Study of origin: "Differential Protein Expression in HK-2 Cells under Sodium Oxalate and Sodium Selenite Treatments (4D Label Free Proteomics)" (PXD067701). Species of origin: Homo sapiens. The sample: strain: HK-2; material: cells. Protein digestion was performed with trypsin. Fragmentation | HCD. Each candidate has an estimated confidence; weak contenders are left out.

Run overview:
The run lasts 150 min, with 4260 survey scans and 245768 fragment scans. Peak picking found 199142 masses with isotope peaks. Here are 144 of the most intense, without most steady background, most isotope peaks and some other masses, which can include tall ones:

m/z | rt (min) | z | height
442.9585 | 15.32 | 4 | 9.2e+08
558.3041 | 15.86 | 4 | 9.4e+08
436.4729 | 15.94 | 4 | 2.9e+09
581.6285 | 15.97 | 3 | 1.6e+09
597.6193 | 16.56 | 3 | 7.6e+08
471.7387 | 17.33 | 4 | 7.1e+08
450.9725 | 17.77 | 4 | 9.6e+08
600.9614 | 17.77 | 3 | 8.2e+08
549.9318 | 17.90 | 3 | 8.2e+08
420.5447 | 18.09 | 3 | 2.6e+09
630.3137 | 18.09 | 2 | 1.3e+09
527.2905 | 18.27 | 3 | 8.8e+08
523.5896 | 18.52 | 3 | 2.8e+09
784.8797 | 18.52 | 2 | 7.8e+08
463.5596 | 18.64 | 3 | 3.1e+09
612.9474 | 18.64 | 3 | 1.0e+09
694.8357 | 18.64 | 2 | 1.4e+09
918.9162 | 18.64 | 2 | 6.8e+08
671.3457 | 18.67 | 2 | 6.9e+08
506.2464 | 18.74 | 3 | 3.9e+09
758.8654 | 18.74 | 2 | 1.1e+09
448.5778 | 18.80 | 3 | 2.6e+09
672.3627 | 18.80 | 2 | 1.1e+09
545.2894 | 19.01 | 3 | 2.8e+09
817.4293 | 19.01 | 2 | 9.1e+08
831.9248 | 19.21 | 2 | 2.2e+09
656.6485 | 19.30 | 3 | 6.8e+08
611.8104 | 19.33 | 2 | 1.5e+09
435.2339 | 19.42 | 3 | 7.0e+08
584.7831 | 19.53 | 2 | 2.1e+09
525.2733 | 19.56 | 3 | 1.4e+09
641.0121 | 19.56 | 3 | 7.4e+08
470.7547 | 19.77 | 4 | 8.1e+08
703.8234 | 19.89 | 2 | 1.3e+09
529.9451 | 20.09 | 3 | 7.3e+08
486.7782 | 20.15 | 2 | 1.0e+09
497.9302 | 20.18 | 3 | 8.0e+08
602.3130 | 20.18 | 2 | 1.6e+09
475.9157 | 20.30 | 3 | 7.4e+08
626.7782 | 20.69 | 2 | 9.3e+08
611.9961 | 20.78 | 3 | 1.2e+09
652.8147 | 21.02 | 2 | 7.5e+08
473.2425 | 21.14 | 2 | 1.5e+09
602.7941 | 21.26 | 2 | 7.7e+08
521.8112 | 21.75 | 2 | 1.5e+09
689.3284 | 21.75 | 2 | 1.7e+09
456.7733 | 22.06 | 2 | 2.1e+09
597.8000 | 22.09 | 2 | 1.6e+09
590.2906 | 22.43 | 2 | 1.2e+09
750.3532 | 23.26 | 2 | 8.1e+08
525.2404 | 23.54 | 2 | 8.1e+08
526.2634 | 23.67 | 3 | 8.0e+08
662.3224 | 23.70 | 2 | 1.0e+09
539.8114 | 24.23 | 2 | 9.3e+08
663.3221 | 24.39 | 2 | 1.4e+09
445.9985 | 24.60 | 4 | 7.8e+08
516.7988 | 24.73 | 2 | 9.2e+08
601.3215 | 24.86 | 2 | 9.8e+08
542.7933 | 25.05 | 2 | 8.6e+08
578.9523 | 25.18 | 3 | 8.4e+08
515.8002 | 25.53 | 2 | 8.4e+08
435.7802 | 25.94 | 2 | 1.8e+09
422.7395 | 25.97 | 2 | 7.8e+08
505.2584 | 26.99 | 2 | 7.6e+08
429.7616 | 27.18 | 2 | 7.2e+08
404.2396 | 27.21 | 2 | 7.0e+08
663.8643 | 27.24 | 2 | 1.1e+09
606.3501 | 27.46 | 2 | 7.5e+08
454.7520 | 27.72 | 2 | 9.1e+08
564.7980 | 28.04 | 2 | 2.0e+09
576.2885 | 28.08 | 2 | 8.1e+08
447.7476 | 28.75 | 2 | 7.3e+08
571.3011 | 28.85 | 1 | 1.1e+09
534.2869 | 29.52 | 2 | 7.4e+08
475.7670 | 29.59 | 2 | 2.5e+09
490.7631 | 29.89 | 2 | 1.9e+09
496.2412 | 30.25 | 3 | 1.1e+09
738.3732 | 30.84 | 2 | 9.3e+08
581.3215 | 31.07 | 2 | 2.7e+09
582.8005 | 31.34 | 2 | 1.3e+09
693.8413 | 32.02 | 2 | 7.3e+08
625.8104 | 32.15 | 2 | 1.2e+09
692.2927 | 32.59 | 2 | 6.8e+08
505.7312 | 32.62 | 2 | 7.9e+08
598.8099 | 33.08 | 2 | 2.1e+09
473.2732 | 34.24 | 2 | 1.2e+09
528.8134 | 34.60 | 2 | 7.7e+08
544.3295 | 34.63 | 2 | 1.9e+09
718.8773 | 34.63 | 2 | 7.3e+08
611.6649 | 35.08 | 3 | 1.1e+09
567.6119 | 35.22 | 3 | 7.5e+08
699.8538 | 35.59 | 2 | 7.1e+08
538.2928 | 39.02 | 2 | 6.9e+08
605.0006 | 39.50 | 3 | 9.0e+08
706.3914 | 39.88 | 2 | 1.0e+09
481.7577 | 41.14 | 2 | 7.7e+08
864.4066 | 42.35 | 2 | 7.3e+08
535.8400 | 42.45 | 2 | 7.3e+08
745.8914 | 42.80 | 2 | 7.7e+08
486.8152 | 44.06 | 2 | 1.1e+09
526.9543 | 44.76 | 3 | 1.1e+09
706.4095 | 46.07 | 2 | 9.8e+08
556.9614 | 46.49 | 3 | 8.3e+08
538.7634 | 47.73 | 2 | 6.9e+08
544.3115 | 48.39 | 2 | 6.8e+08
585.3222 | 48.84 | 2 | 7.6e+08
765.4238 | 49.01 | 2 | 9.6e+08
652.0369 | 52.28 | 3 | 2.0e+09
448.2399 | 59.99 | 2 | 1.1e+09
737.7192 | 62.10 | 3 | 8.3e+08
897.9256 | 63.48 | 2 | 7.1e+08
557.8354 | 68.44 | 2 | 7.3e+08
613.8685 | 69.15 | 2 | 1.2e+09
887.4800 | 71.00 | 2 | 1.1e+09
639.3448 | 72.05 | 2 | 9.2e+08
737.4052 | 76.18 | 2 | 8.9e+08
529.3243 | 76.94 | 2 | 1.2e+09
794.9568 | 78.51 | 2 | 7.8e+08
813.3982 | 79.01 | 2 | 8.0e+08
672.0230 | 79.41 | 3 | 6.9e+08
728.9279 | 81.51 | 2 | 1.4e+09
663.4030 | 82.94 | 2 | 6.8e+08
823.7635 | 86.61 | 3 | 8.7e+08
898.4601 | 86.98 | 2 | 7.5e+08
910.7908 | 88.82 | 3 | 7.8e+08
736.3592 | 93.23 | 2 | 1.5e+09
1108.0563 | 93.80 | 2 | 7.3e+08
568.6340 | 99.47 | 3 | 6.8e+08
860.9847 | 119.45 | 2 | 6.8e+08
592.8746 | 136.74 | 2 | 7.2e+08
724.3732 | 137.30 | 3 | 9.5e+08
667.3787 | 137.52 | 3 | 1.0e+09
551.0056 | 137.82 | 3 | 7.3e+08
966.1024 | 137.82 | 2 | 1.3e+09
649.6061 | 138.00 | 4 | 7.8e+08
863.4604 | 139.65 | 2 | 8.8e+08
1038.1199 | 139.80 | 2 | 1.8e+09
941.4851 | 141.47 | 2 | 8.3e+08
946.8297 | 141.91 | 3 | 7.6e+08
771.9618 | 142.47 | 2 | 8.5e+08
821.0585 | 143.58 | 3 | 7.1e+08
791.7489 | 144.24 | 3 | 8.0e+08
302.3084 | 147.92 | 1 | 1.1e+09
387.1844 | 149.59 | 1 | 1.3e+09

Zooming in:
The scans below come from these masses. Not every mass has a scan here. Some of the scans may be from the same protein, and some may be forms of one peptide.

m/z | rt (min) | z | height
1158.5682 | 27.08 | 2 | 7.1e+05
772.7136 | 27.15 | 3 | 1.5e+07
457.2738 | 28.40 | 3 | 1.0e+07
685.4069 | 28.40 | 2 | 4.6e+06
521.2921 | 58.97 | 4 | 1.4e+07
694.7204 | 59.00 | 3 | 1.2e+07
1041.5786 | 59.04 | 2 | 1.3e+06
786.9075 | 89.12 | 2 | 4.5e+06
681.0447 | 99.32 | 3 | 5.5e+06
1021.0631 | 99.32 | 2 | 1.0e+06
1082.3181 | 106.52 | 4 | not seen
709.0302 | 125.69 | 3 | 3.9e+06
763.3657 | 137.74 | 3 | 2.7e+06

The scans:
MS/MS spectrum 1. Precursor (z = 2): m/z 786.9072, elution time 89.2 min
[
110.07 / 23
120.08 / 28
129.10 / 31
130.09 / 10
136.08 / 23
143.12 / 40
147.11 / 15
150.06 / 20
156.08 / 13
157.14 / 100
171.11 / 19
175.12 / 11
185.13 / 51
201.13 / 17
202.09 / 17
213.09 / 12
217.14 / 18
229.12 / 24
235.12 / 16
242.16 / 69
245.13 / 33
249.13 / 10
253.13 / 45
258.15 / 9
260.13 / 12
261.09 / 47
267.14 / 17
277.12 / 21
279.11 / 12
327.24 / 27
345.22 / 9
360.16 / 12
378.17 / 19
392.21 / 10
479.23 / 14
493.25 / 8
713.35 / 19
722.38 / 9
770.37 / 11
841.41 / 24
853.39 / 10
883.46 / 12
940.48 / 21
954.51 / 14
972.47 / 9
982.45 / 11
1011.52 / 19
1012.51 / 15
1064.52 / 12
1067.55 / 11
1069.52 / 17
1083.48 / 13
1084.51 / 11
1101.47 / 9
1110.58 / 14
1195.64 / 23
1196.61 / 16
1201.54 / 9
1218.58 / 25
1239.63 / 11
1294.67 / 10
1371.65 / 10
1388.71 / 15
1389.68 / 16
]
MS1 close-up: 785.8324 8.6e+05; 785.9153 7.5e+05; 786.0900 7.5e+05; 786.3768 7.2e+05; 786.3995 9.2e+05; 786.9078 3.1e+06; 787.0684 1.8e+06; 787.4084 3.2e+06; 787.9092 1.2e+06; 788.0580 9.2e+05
Fragment ions: y1+ +M 150.06, y3+ +VE 378.17, b2+ +AI 185.13, b10+ 1067.55, b11+ +Q 1195.64, b12+ +V 1294.67, y2-H2O+ 261.09, y3-H2O+ 360.16, y7-NH3+ 853.39, y10-NH3+ 1201.54, y12-NH3+ 1371.65, a2+ 157.14, internal GIS 258.15, imm(H) 110.07, imm(F) 120.08
ID: AIGISNFNHLQVEM (75%)

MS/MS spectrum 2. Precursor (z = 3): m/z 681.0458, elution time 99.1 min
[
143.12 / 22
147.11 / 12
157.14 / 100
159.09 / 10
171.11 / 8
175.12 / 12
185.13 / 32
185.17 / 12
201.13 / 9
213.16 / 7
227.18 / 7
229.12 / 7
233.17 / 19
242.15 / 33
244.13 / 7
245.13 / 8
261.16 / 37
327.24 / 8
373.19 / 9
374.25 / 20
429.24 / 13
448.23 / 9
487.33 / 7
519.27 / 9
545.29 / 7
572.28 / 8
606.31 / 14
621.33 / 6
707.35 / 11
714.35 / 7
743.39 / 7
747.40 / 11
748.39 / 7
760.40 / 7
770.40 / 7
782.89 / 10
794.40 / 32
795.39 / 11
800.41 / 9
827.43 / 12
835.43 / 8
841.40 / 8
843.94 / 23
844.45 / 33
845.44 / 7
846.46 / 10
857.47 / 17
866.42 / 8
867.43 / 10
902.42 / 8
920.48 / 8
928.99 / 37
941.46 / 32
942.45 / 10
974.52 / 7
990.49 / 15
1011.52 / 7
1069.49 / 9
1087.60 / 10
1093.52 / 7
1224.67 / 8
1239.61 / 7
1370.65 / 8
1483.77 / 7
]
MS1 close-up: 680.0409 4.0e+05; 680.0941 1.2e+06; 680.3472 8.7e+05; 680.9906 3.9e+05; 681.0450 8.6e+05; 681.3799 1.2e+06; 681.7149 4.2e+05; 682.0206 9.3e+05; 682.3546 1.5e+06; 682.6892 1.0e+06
Fragment ions: y1+ +K 147.11, y2+ +N 261.16, y4+ +IL 487.33, y6+ +EM 747.40, y7+ +V 846.46, y8+ +Q 974.52, y10+ +HL 1224.67, y12++ +FN 743.39, y13++ +N 800.41, y14++ +S 843.94, y16++ +GI 928.99, b2+ +AI 185.13, b3+ +G 242.15, y2-NH3+ 244.13, y14-NH3++ 835.43, y16-NH3++ 920.48, a2+ 157.14, internal IG-CO 143.12, internal IG 171.11, internal IS 201.13, internal IL 227.18, internal VE 229.12, internal MI 245.13, y14++ isotope 844.45
ID: AIGISNFNHLQVEMILNK (99%)

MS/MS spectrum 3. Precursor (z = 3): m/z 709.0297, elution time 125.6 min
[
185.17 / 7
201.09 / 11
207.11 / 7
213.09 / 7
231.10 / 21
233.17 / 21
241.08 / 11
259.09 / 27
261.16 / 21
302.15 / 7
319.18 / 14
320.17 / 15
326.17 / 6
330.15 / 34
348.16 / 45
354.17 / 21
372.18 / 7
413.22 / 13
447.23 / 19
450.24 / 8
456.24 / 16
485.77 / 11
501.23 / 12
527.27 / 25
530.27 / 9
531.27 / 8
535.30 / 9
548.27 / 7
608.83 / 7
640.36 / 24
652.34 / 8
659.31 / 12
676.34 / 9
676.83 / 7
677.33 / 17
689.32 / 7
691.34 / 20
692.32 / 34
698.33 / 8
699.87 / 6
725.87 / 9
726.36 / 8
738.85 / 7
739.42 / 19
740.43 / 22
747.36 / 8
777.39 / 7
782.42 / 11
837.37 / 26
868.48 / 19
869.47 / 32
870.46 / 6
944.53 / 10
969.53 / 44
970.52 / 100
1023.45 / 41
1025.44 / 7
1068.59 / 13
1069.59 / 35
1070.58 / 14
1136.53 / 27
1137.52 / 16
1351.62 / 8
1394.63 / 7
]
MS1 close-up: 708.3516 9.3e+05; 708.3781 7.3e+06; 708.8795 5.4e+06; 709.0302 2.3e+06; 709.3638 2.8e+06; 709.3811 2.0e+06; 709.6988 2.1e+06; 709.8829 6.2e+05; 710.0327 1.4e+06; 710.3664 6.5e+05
Fragment ions: y3+ +HEK 413.22, y3++ 207.11, y5+ +TY 677.33, y6+ +C(+57.02) 837.37, y7+ +W 1023.45, y8+ +L 1136.53, y10+ +SK(+43.01) 1394.63, y11++ +V 747.36, b2+ +EE 259.09, b3+ +L 372.18, y5-H2O+ 659.31, y10-NH3++ 689.32, y11-NH3++ 738.85, b2-H2O+ 241.08, b3-H2O+ 354.17, b4-H2O+ 501.23, a2+ 231.10
ID: EELFIVSK(+43.01)LWC(+57.02)TYHEK (75%)

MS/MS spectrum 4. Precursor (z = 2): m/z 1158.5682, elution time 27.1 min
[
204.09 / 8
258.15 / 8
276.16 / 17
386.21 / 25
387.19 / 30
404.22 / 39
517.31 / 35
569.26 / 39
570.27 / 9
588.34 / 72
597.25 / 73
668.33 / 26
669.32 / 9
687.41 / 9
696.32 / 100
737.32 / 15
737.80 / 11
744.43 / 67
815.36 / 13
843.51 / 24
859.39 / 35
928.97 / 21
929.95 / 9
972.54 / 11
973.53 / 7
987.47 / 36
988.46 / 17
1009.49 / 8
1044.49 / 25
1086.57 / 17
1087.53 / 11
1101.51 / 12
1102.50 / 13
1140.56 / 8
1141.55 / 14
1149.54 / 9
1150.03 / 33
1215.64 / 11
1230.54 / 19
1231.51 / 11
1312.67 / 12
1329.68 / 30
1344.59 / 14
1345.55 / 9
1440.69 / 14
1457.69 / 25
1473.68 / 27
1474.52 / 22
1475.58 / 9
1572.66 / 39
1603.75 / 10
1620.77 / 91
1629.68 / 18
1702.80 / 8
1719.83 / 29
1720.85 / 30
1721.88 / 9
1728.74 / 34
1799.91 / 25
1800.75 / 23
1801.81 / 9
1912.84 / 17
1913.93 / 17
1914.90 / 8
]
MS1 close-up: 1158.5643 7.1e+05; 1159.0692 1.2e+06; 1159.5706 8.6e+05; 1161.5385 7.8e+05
Fragment ions: y2+ +EK 276.16, y3+ +Q 404.22, y4+ +I 517.31, y5+ +A 588.34, y6+ +V 687.41, y7+ +G 744.43, y8+ +V 843.51, y9+ +E 972.54, y10+ +N 1086.57, y11+ +E 1215.64, y12+ +N 1329.68, y16++ 928.97, y18++ +C(+57.02)A 1044.49, b5+ 597.25, b6+ +V 696.32, b7+ +Y 859.39, b9+ +QN 1101.51, b10+ +E 1230.54, b11+ +N 1344.59, b12++ +E 737.32, b13+ +V 1572.66, b14+ +G 1629.68, b14++ 815.36, y2-H2O+ 258.15, y3-H2O+ 386.21, y3-NH3+ 387.19, y12-NH3+ 1312.67, y13-NH3+ 1440.69, y14-NH3+ 1603.75, a5+ 569.26, a6+ 668.33, parent-H2O++ 1149.54, parent-NH3++ 1150.03
ID: IDC(+57.02)AHVYQNENEVGVAIQEK (99%)

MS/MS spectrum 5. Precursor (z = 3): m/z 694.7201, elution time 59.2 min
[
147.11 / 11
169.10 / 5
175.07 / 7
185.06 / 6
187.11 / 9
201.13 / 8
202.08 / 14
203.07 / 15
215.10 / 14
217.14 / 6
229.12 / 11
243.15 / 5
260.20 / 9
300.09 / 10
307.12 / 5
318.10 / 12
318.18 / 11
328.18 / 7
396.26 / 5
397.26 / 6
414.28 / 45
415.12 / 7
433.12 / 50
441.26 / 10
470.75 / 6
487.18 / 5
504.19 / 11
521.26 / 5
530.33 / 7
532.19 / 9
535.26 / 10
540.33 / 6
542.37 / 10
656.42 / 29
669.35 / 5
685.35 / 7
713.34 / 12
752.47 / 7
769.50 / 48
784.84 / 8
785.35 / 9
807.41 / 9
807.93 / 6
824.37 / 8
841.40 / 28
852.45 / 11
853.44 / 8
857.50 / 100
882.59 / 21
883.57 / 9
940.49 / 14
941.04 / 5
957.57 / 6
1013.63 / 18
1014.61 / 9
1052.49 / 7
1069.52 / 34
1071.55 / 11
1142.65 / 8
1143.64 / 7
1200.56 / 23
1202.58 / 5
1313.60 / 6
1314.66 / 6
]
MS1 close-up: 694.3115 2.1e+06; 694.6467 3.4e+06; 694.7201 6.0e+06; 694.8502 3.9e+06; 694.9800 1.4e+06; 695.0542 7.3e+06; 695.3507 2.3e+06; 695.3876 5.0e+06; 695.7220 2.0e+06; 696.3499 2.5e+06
Fragment ions: y1+ +K 147.11, y2+ +L 260.20, y4+ +PG 414.28, y5+ +K 542.37, y6+ +N 656.42, y7+ +L 769.50, y8+ +I 882.59, y9+ +M 1013.63, y16++ 941.04, b2+ +SN 202.08, b6+ 713.34, b7+ +Q 841.40, b8++ +V 470.75, b9+ +E 1069.52, b9++ 535.26, b10+ +M 1200.56, y4-H2O+ 396.26, b2-NH3+ 185.06, b7-NH3+ 824.37, b9-NH3+ 1052.49, a6+ 685.35, internal VE-CO 201.13, internal VE 229.12, internal NK 243.15
ID: SNFNHLQVEMILNKPGLK (99%)

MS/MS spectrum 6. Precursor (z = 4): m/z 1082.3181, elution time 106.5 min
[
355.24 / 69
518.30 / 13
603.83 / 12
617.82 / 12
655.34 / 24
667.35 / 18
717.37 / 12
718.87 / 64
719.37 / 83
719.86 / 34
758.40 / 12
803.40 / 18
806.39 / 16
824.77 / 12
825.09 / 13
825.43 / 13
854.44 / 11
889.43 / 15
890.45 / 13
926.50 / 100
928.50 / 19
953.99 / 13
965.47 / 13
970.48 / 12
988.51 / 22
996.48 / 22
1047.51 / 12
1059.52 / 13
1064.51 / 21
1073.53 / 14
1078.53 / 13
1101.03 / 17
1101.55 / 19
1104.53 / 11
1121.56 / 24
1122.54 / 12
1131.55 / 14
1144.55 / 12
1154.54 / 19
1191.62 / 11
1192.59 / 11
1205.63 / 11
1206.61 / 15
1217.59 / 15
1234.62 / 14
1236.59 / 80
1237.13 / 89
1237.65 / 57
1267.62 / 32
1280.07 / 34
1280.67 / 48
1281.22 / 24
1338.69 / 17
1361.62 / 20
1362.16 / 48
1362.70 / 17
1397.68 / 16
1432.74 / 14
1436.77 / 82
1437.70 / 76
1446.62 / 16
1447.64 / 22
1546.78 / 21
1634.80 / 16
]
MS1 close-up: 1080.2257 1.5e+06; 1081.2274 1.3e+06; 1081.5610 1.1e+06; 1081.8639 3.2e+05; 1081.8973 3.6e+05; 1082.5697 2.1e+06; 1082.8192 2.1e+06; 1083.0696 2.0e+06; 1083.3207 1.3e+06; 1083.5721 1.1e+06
Fragment ions: y8+ 926.50, y11+ +PED 1267.62, y18++ 1059.52, y20++ +GS 1131.55, y22+++ +PL 824.77, y26+++ 965.47, y28++ +VV 1546.78, b3+ +LIQ 355.24, b4+ +Y 518.30, b6+ +C(+57.02)Q 806.39, b8+ +SK(+43.01) 1064.51, b9+ +G 1121.56, b10+ +I 1234.62, b10++ 617.82, b11++ +V 667.35, b12+ +V 1432.74, y14-H2O+ 1634.80, y20-H2O++ 1122.54, b8-NH3+ 1047.51, b9-NH3+ 1104.53, b10-NH3+ 1217.59, b13-H2O++ 758.40, b23-NH3++ 1280.67
ID: LIQYC(+57.02)QSK(+43.01)GIVVTAYSPLGSPDRPWAKPEDPSLLEDPR (35%)

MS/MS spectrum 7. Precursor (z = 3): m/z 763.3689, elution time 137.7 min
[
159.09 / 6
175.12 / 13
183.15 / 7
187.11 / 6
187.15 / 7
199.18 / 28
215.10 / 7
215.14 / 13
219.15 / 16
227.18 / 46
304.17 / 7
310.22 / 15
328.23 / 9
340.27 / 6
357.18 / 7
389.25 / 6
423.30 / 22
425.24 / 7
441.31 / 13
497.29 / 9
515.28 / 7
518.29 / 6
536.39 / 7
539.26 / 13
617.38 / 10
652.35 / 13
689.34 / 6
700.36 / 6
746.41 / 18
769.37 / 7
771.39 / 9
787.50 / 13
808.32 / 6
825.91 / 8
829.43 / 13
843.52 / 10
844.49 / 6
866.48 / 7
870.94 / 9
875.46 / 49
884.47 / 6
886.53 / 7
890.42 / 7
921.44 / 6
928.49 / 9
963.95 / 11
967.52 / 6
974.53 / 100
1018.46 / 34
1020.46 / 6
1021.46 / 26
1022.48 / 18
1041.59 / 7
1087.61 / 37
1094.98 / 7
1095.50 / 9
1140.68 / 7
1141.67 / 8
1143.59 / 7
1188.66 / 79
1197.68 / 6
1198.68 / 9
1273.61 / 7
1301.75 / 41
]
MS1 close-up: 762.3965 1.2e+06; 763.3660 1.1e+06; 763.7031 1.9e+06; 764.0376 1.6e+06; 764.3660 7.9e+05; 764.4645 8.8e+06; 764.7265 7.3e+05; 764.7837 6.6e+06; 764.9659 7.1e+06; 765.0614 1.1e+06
Fragment ions: y1+ +R 175.12, y4+ +SYN 539.26, y5+ +L 652.35, y7+ +TL 866.48, y8+ +T 967.52, y15++ 890.42, y16++ +F 963.95, y17++ +D 1021.46, y18++ +F 1094.98, a2+ 219.15
ID: VFDFELSSQDMTTLLSYNR with a sodium ion in place of a proton (+21.982 Da) (unlocalised) (40%)

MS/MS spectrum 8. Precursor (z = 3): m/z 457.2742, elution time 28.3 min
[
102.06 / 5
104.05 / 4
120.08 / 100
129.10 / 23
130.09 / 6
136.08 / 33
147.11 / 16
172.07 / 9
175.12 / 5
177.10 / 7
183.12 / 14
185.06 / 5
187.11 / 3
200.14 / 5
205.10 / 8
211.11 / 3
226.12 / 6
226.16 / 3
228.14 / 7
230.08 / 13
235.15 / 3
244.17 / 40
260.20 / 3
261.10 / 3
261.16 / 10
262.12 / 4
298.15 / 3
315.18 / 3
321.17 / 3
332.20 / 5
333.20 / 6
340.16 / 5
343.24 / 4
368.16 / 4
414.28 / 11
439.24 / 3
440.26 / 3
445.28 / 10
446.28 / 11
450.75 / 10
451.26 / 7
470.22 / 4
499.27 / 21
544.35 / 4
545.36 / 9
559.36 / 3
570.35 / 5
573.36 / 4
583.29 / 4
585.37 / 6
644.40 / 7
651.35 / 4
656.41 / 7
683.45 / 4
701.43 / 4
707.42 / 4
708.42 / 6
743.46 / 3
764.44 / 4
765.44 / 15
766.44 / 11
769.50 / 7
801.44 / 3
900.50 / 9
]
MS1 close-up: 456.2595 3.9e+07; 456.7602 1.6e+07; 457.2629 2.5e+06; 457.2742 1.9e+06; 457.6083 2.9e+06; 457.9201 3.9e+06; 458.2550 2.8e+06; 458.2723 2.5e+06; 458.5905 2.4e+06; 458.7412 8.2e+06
Relative to scan 5, the neutral mass is about 712.34 Da lighter. Shared peaks include scan 5's y1+, y2+, y4+, y6+ and y7+.
Fragment ions: y1+ +K 147.11, y2+ +L 260.20, y4+ +PG 414.28, y6+ +NK 656.41, y7+ +L 769.50, b2+ +QV 228.14, y1-H2O+ 129.10, y1-NH3+ 130.09, b2-NH3+ 211.11, b3-NH3+ 340.16, b5-H2O+ 583.29, a2+ 200.14, imm(E) 102.06, imm(M) 104.05
ID: QVEMILNKPGLK (90%)

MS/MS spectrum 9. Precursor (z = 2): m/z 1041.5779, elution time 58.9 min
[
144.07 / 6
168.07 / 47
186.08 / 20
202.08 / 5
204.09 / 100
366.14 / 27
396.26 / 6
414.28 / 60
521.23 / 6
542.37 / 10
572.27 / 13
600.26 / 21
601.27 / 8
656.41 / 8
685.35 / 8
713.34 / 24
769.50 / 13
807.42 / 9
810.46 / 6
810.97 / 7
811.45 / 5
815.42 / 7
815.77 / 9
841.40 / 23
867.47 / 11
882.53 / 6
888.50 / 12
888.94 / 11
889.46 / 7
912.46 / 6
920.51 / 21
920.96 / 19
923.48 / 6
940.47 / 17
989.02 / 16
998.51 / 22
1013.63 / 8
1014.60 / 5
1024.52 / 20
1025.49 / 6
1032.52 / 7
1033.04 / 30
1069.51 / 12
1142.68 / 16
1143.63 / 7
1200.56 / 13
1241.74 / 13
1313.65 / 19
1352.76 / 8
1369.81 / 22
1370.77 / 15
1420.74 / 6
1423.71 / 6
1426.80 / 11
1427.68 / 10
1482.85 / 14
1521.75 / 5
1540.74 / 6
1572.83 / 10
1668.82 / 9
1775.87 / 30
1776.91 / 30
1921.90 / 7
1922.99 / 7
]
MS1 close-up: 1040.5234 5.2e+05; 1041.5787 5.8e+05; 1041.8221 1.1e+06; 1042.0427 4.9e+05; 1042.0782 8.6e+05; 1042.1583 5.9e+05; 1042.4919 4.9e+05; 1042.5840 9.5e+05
The same neutral mass as scan 5, at another charge and at about the same time. The peaks in common include that scan's b7+, b9+, b10+, y4+, y5+, y6+, y7+ and y9+.
Fragment ions: y4+ 414.28, y5+ +K 542.37, y6+ +N 656.41, y7+ +L 769.50, y9+ +MI 1013.63, y10+ +E 1142.68, y11+ +V 1241.74, y12+ +Q 1369.81, y13+ +L 1482.85, y14++ +H 810.46, b2+ +SN 202.08, b5+ +FNH 600.26, b6+ +L 713.34, b7+ +Q 841.40, b8+ +V 940.47, b9+ +E 1069.51, b10+ +M 1200.56, b11+ +I 1313.65, b13+ +LN 1540.74, y4-H2O+ 396.26, y12-NH3+ 1352.76, a5+ 572.27, a6+ 685.35, parent-NH3++ 1033.04, y14++ isotope 810.97
ID: SNFNHLQVEMILNKPGLK (99%)

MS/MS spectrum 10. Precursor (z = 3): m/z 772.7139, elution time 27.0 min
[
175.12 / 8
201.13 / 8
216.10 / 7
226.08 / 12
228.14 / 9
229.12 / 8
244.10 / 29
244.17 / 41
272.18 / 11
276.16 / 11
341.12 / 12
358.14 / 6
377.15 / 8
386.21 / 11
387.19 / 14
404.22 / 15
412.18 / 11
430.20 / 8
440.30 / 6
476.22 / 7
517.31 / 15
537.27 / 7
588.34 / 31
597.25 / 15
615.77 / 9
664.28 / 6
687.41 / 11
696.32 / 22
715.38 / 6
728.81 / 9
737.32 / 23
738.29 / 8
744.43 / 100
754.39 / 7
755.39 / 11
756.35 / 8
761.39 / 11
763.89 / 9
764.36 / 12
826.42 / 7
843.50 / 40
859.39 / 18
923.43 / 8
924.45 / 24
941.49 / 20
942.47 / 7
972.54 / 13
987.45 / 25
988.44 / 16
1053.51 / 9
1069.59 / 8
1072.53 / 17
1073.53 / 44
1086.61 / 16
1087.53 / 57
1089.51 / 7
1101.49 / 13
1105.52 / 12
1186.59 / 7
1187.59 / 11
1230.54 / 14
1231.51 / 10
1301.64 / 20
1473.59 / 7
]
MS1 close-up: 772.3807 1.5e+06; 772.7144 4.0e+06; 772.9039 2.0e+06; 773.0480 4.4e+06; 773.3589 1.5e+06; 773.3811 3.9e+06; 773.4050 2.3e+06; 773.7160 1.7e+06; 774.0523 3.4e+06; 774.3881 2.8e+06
The same neutral mass as scan 4, at another charge and at about the same time. Shared peaks include scan 4's b12++, y3+, y4+, y5+, y6+, y7+, y8+ and y9+.
Fragment ions: y3+ +QEK 404.22, y4+ +I 517.31, y5+ +A 588.34, y6+ +V 687.41, y7+ +G 744.43, y8+ +V 843.50, y9+ +E 972.54, b2+ +ID 229.12, b5+ +C(+57.02)AH 597.25, b6+ +V 696.32, b7+ +Y 859.39, b7++ 430.20, b8+ +Q 987.45, b9+ +N 1101.49, b10+ +E 1230.54, b10++ 615.77, b12++ +NE 737.32, y3-H2O+ 386.21, y3-NH3+ 387.19, b11-NH3++ 664.28, b12-NH3++ 728.81, a2+ 201.13, internal NE-CO 216.10, internal NE-H2O 226.08, internal GVA 228.14, internal NE 244.10
ID: IDC(+57.02)AHVYQNENEVGVAIQEK (99%)

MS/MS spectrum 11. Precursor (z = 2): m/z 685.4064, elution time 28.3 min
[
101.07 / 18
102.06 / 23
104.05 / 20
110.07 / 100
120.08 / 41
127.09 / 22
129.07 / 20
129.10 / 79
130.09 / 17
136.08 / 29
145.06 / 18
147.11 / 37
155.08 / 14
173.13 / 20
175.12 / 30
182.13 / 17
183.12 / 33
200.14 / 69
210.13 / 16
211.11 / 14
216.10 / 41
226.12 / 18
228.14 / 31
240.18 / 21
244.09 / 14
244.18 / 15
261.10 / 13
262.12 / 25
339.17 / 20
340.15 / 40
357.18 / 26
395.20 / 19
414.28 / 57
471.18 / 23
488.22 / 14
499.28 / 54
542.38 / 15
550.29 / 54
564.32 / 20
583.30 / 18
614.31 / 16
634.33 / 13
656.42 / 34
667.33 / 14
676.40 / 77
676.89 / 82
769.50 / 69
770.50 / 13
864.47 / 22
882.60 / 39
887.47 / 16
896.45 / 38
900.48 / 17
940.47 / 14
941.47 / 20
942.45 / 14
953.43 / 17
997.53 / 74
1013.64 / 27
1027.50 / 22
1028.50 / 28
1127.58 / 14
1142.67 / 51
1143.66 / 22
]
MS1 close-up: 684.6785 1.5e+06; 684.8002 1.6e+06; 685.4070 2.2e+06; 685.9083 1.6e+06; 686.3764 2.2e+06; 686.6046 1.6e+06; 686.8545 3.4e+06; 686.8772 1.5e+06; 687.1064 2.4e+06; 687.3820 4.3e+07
Same neutral mass as scan 8, in a different charge state and at about the same time. The peaks in common include that scan's b2+, y1+, y4+, y6+ and y7+.
Fragment ions: y1+ +K 147.11, y4+ +PGL 414.28, y6+ +NK 656.42, y7+ +L 769.50, y8+ +I 882.60, y9+ +M 1013.64, y10+ +E 1142.67, b2+ +QV 228.14, b3+ +E 357.18, b4+ +M 488.22, y1-H2O+ 129.10, y1-NH3+ 130.09, b2-H2O+ 210.13, b2-NH3+ 211.11, b3-H2O+ 339.17, b3-NH3+ 340.15, b5-H2O+ 583.30, a1+ 101.07, a2+ 200.14, parent-H2O++ 676.40, parent-NH3++ 676.89, imm(E) 102.06, imm(M) 104.05
ID: QVEMILNKPGLK (99%)

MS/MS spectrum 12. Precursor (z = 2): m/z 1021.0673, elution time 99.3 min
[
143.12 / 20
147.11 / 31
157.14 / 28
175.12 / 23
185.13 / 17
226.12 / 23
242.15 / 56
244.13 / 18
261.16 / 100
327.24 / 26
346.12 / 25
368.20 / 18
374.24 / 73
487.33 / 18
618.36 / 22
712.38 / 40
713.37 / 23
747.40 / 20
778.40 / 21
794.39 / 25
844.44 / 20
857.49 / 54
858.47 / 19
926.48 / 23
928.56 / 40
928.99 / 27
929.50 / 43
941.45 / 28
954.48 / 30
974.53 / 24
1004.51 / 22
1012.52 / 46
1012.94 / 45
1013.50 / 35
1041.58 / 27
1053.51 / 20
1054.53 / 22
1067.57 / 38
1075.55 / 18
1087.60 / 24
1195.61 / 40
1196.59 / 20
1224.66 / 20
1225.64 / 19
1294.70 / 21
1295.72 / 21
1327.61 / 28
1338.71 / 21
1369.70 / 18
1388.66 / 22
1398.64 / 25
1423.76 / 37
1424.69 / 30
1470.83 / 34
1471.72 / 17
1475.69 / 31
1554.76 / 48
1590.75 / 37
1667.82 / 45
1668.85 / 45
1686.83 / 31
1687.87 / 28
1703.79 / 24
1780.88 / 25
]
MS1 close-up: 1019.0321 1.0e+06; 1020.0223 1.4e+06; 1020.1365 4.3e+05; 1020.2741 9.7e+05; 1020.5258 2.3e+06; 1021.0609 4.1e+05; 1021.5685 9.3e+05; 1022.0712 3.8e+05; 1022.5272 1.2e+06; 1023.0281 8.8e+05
The same neutral mass as scan 2, in a different charge state and at about the same time. The peaks in common include scan 2's b3+, y1+, y2+, y4+, y6+, y8+, y10+ and y16++.
Fragment ions: y1+ +K 147.11, y2+ +N 261.16, y3+ +L 374.24, y4+ +I 487.33, y5+ +M 618.36, y6+ +E 747.40, y8+ +QV 974.53, y9+ +L 1087.60, y10+ +H 1224.66, y11+ +N 1338.71, y14+ +SNF 1686.83, y16++ +GI 928.99, b2+ +AI 185.13, b3+ +G 242.15, b9+ 954.48, b10+ +L 1067.57, b11+ +Q 1195.61, b12+ +V 1294.70, b13+ +E 1423.76, b13++ 712.38, b14+ +M 1554.76, y2-NH3+ 244.13, y14-H2O+ 1668.85, a2+ 157.14, parent-NH3++ 1012.52, y16++ isotope 929.50
ID: AIGISNFNHLQVEMILNK (99%)

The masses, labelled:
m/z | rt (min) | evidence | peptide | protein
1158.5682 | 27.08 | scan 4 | IDC(+57.02)AHVYQNENEVGVAIQEK | AKR1B1
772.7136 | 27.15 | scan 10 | IDC(+57.02)AHVYQNENEVGVAIQEK | AKR1B1
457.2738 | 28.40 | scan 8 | QVEMILNKPGLK | AKR1B1
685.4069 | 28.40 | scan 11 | QVEMILNKPGLK | AKR1B1
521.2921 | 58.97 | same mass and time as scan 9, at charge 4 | SNFNHLQVEMILNKPGLK | AKR1B1
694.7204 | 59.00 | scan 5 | SNFNHLQVEMILNKPGLK | AKR1B1
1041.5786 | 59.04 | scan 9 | SNFNHLQVEMILNKPGLK | AKR1B1
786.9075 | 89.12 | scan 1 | AIGISNFNHLQVEM (uncertain) | AKR1B1, if the peptide is right
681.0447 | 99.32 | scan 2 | AIGISNFNHLQVEMILNK | AKR1B1
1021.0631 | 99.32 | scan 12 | AIGISNFNHLQVEMILNK | AKR1B1
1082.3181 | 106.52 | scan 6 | LIQYC(+57.02)QSK(+43.01)GIVVTAYSPLGSPDRPWAKPEDPSLLEDPR (only a guess) | AKR1B1, if the peptide is right
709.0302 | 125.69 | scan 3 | EELFIVSK(+43.01)LWC(+57.02)TYHEK (uncertain) | AKR1B1, if the peptide is right
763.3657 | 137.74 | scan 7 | VFDFELSSQDMTTLLSYNR with a sodium ion in place of a proton (+21.982 Da); the site is not settled (only a guess) | AKR1B1, if the peptide is right

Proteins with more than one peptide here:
- Scans 2, 4, 5, 8, 9, 10, 11 and 12: 4 peptides of Aldo-keto reductase family 1 member B1 (AKR1B1, P15121). These scans cover residues 43-62 and 156-177 of its 316 residues. Scans 1, 3, 6 and 7 may belong here too.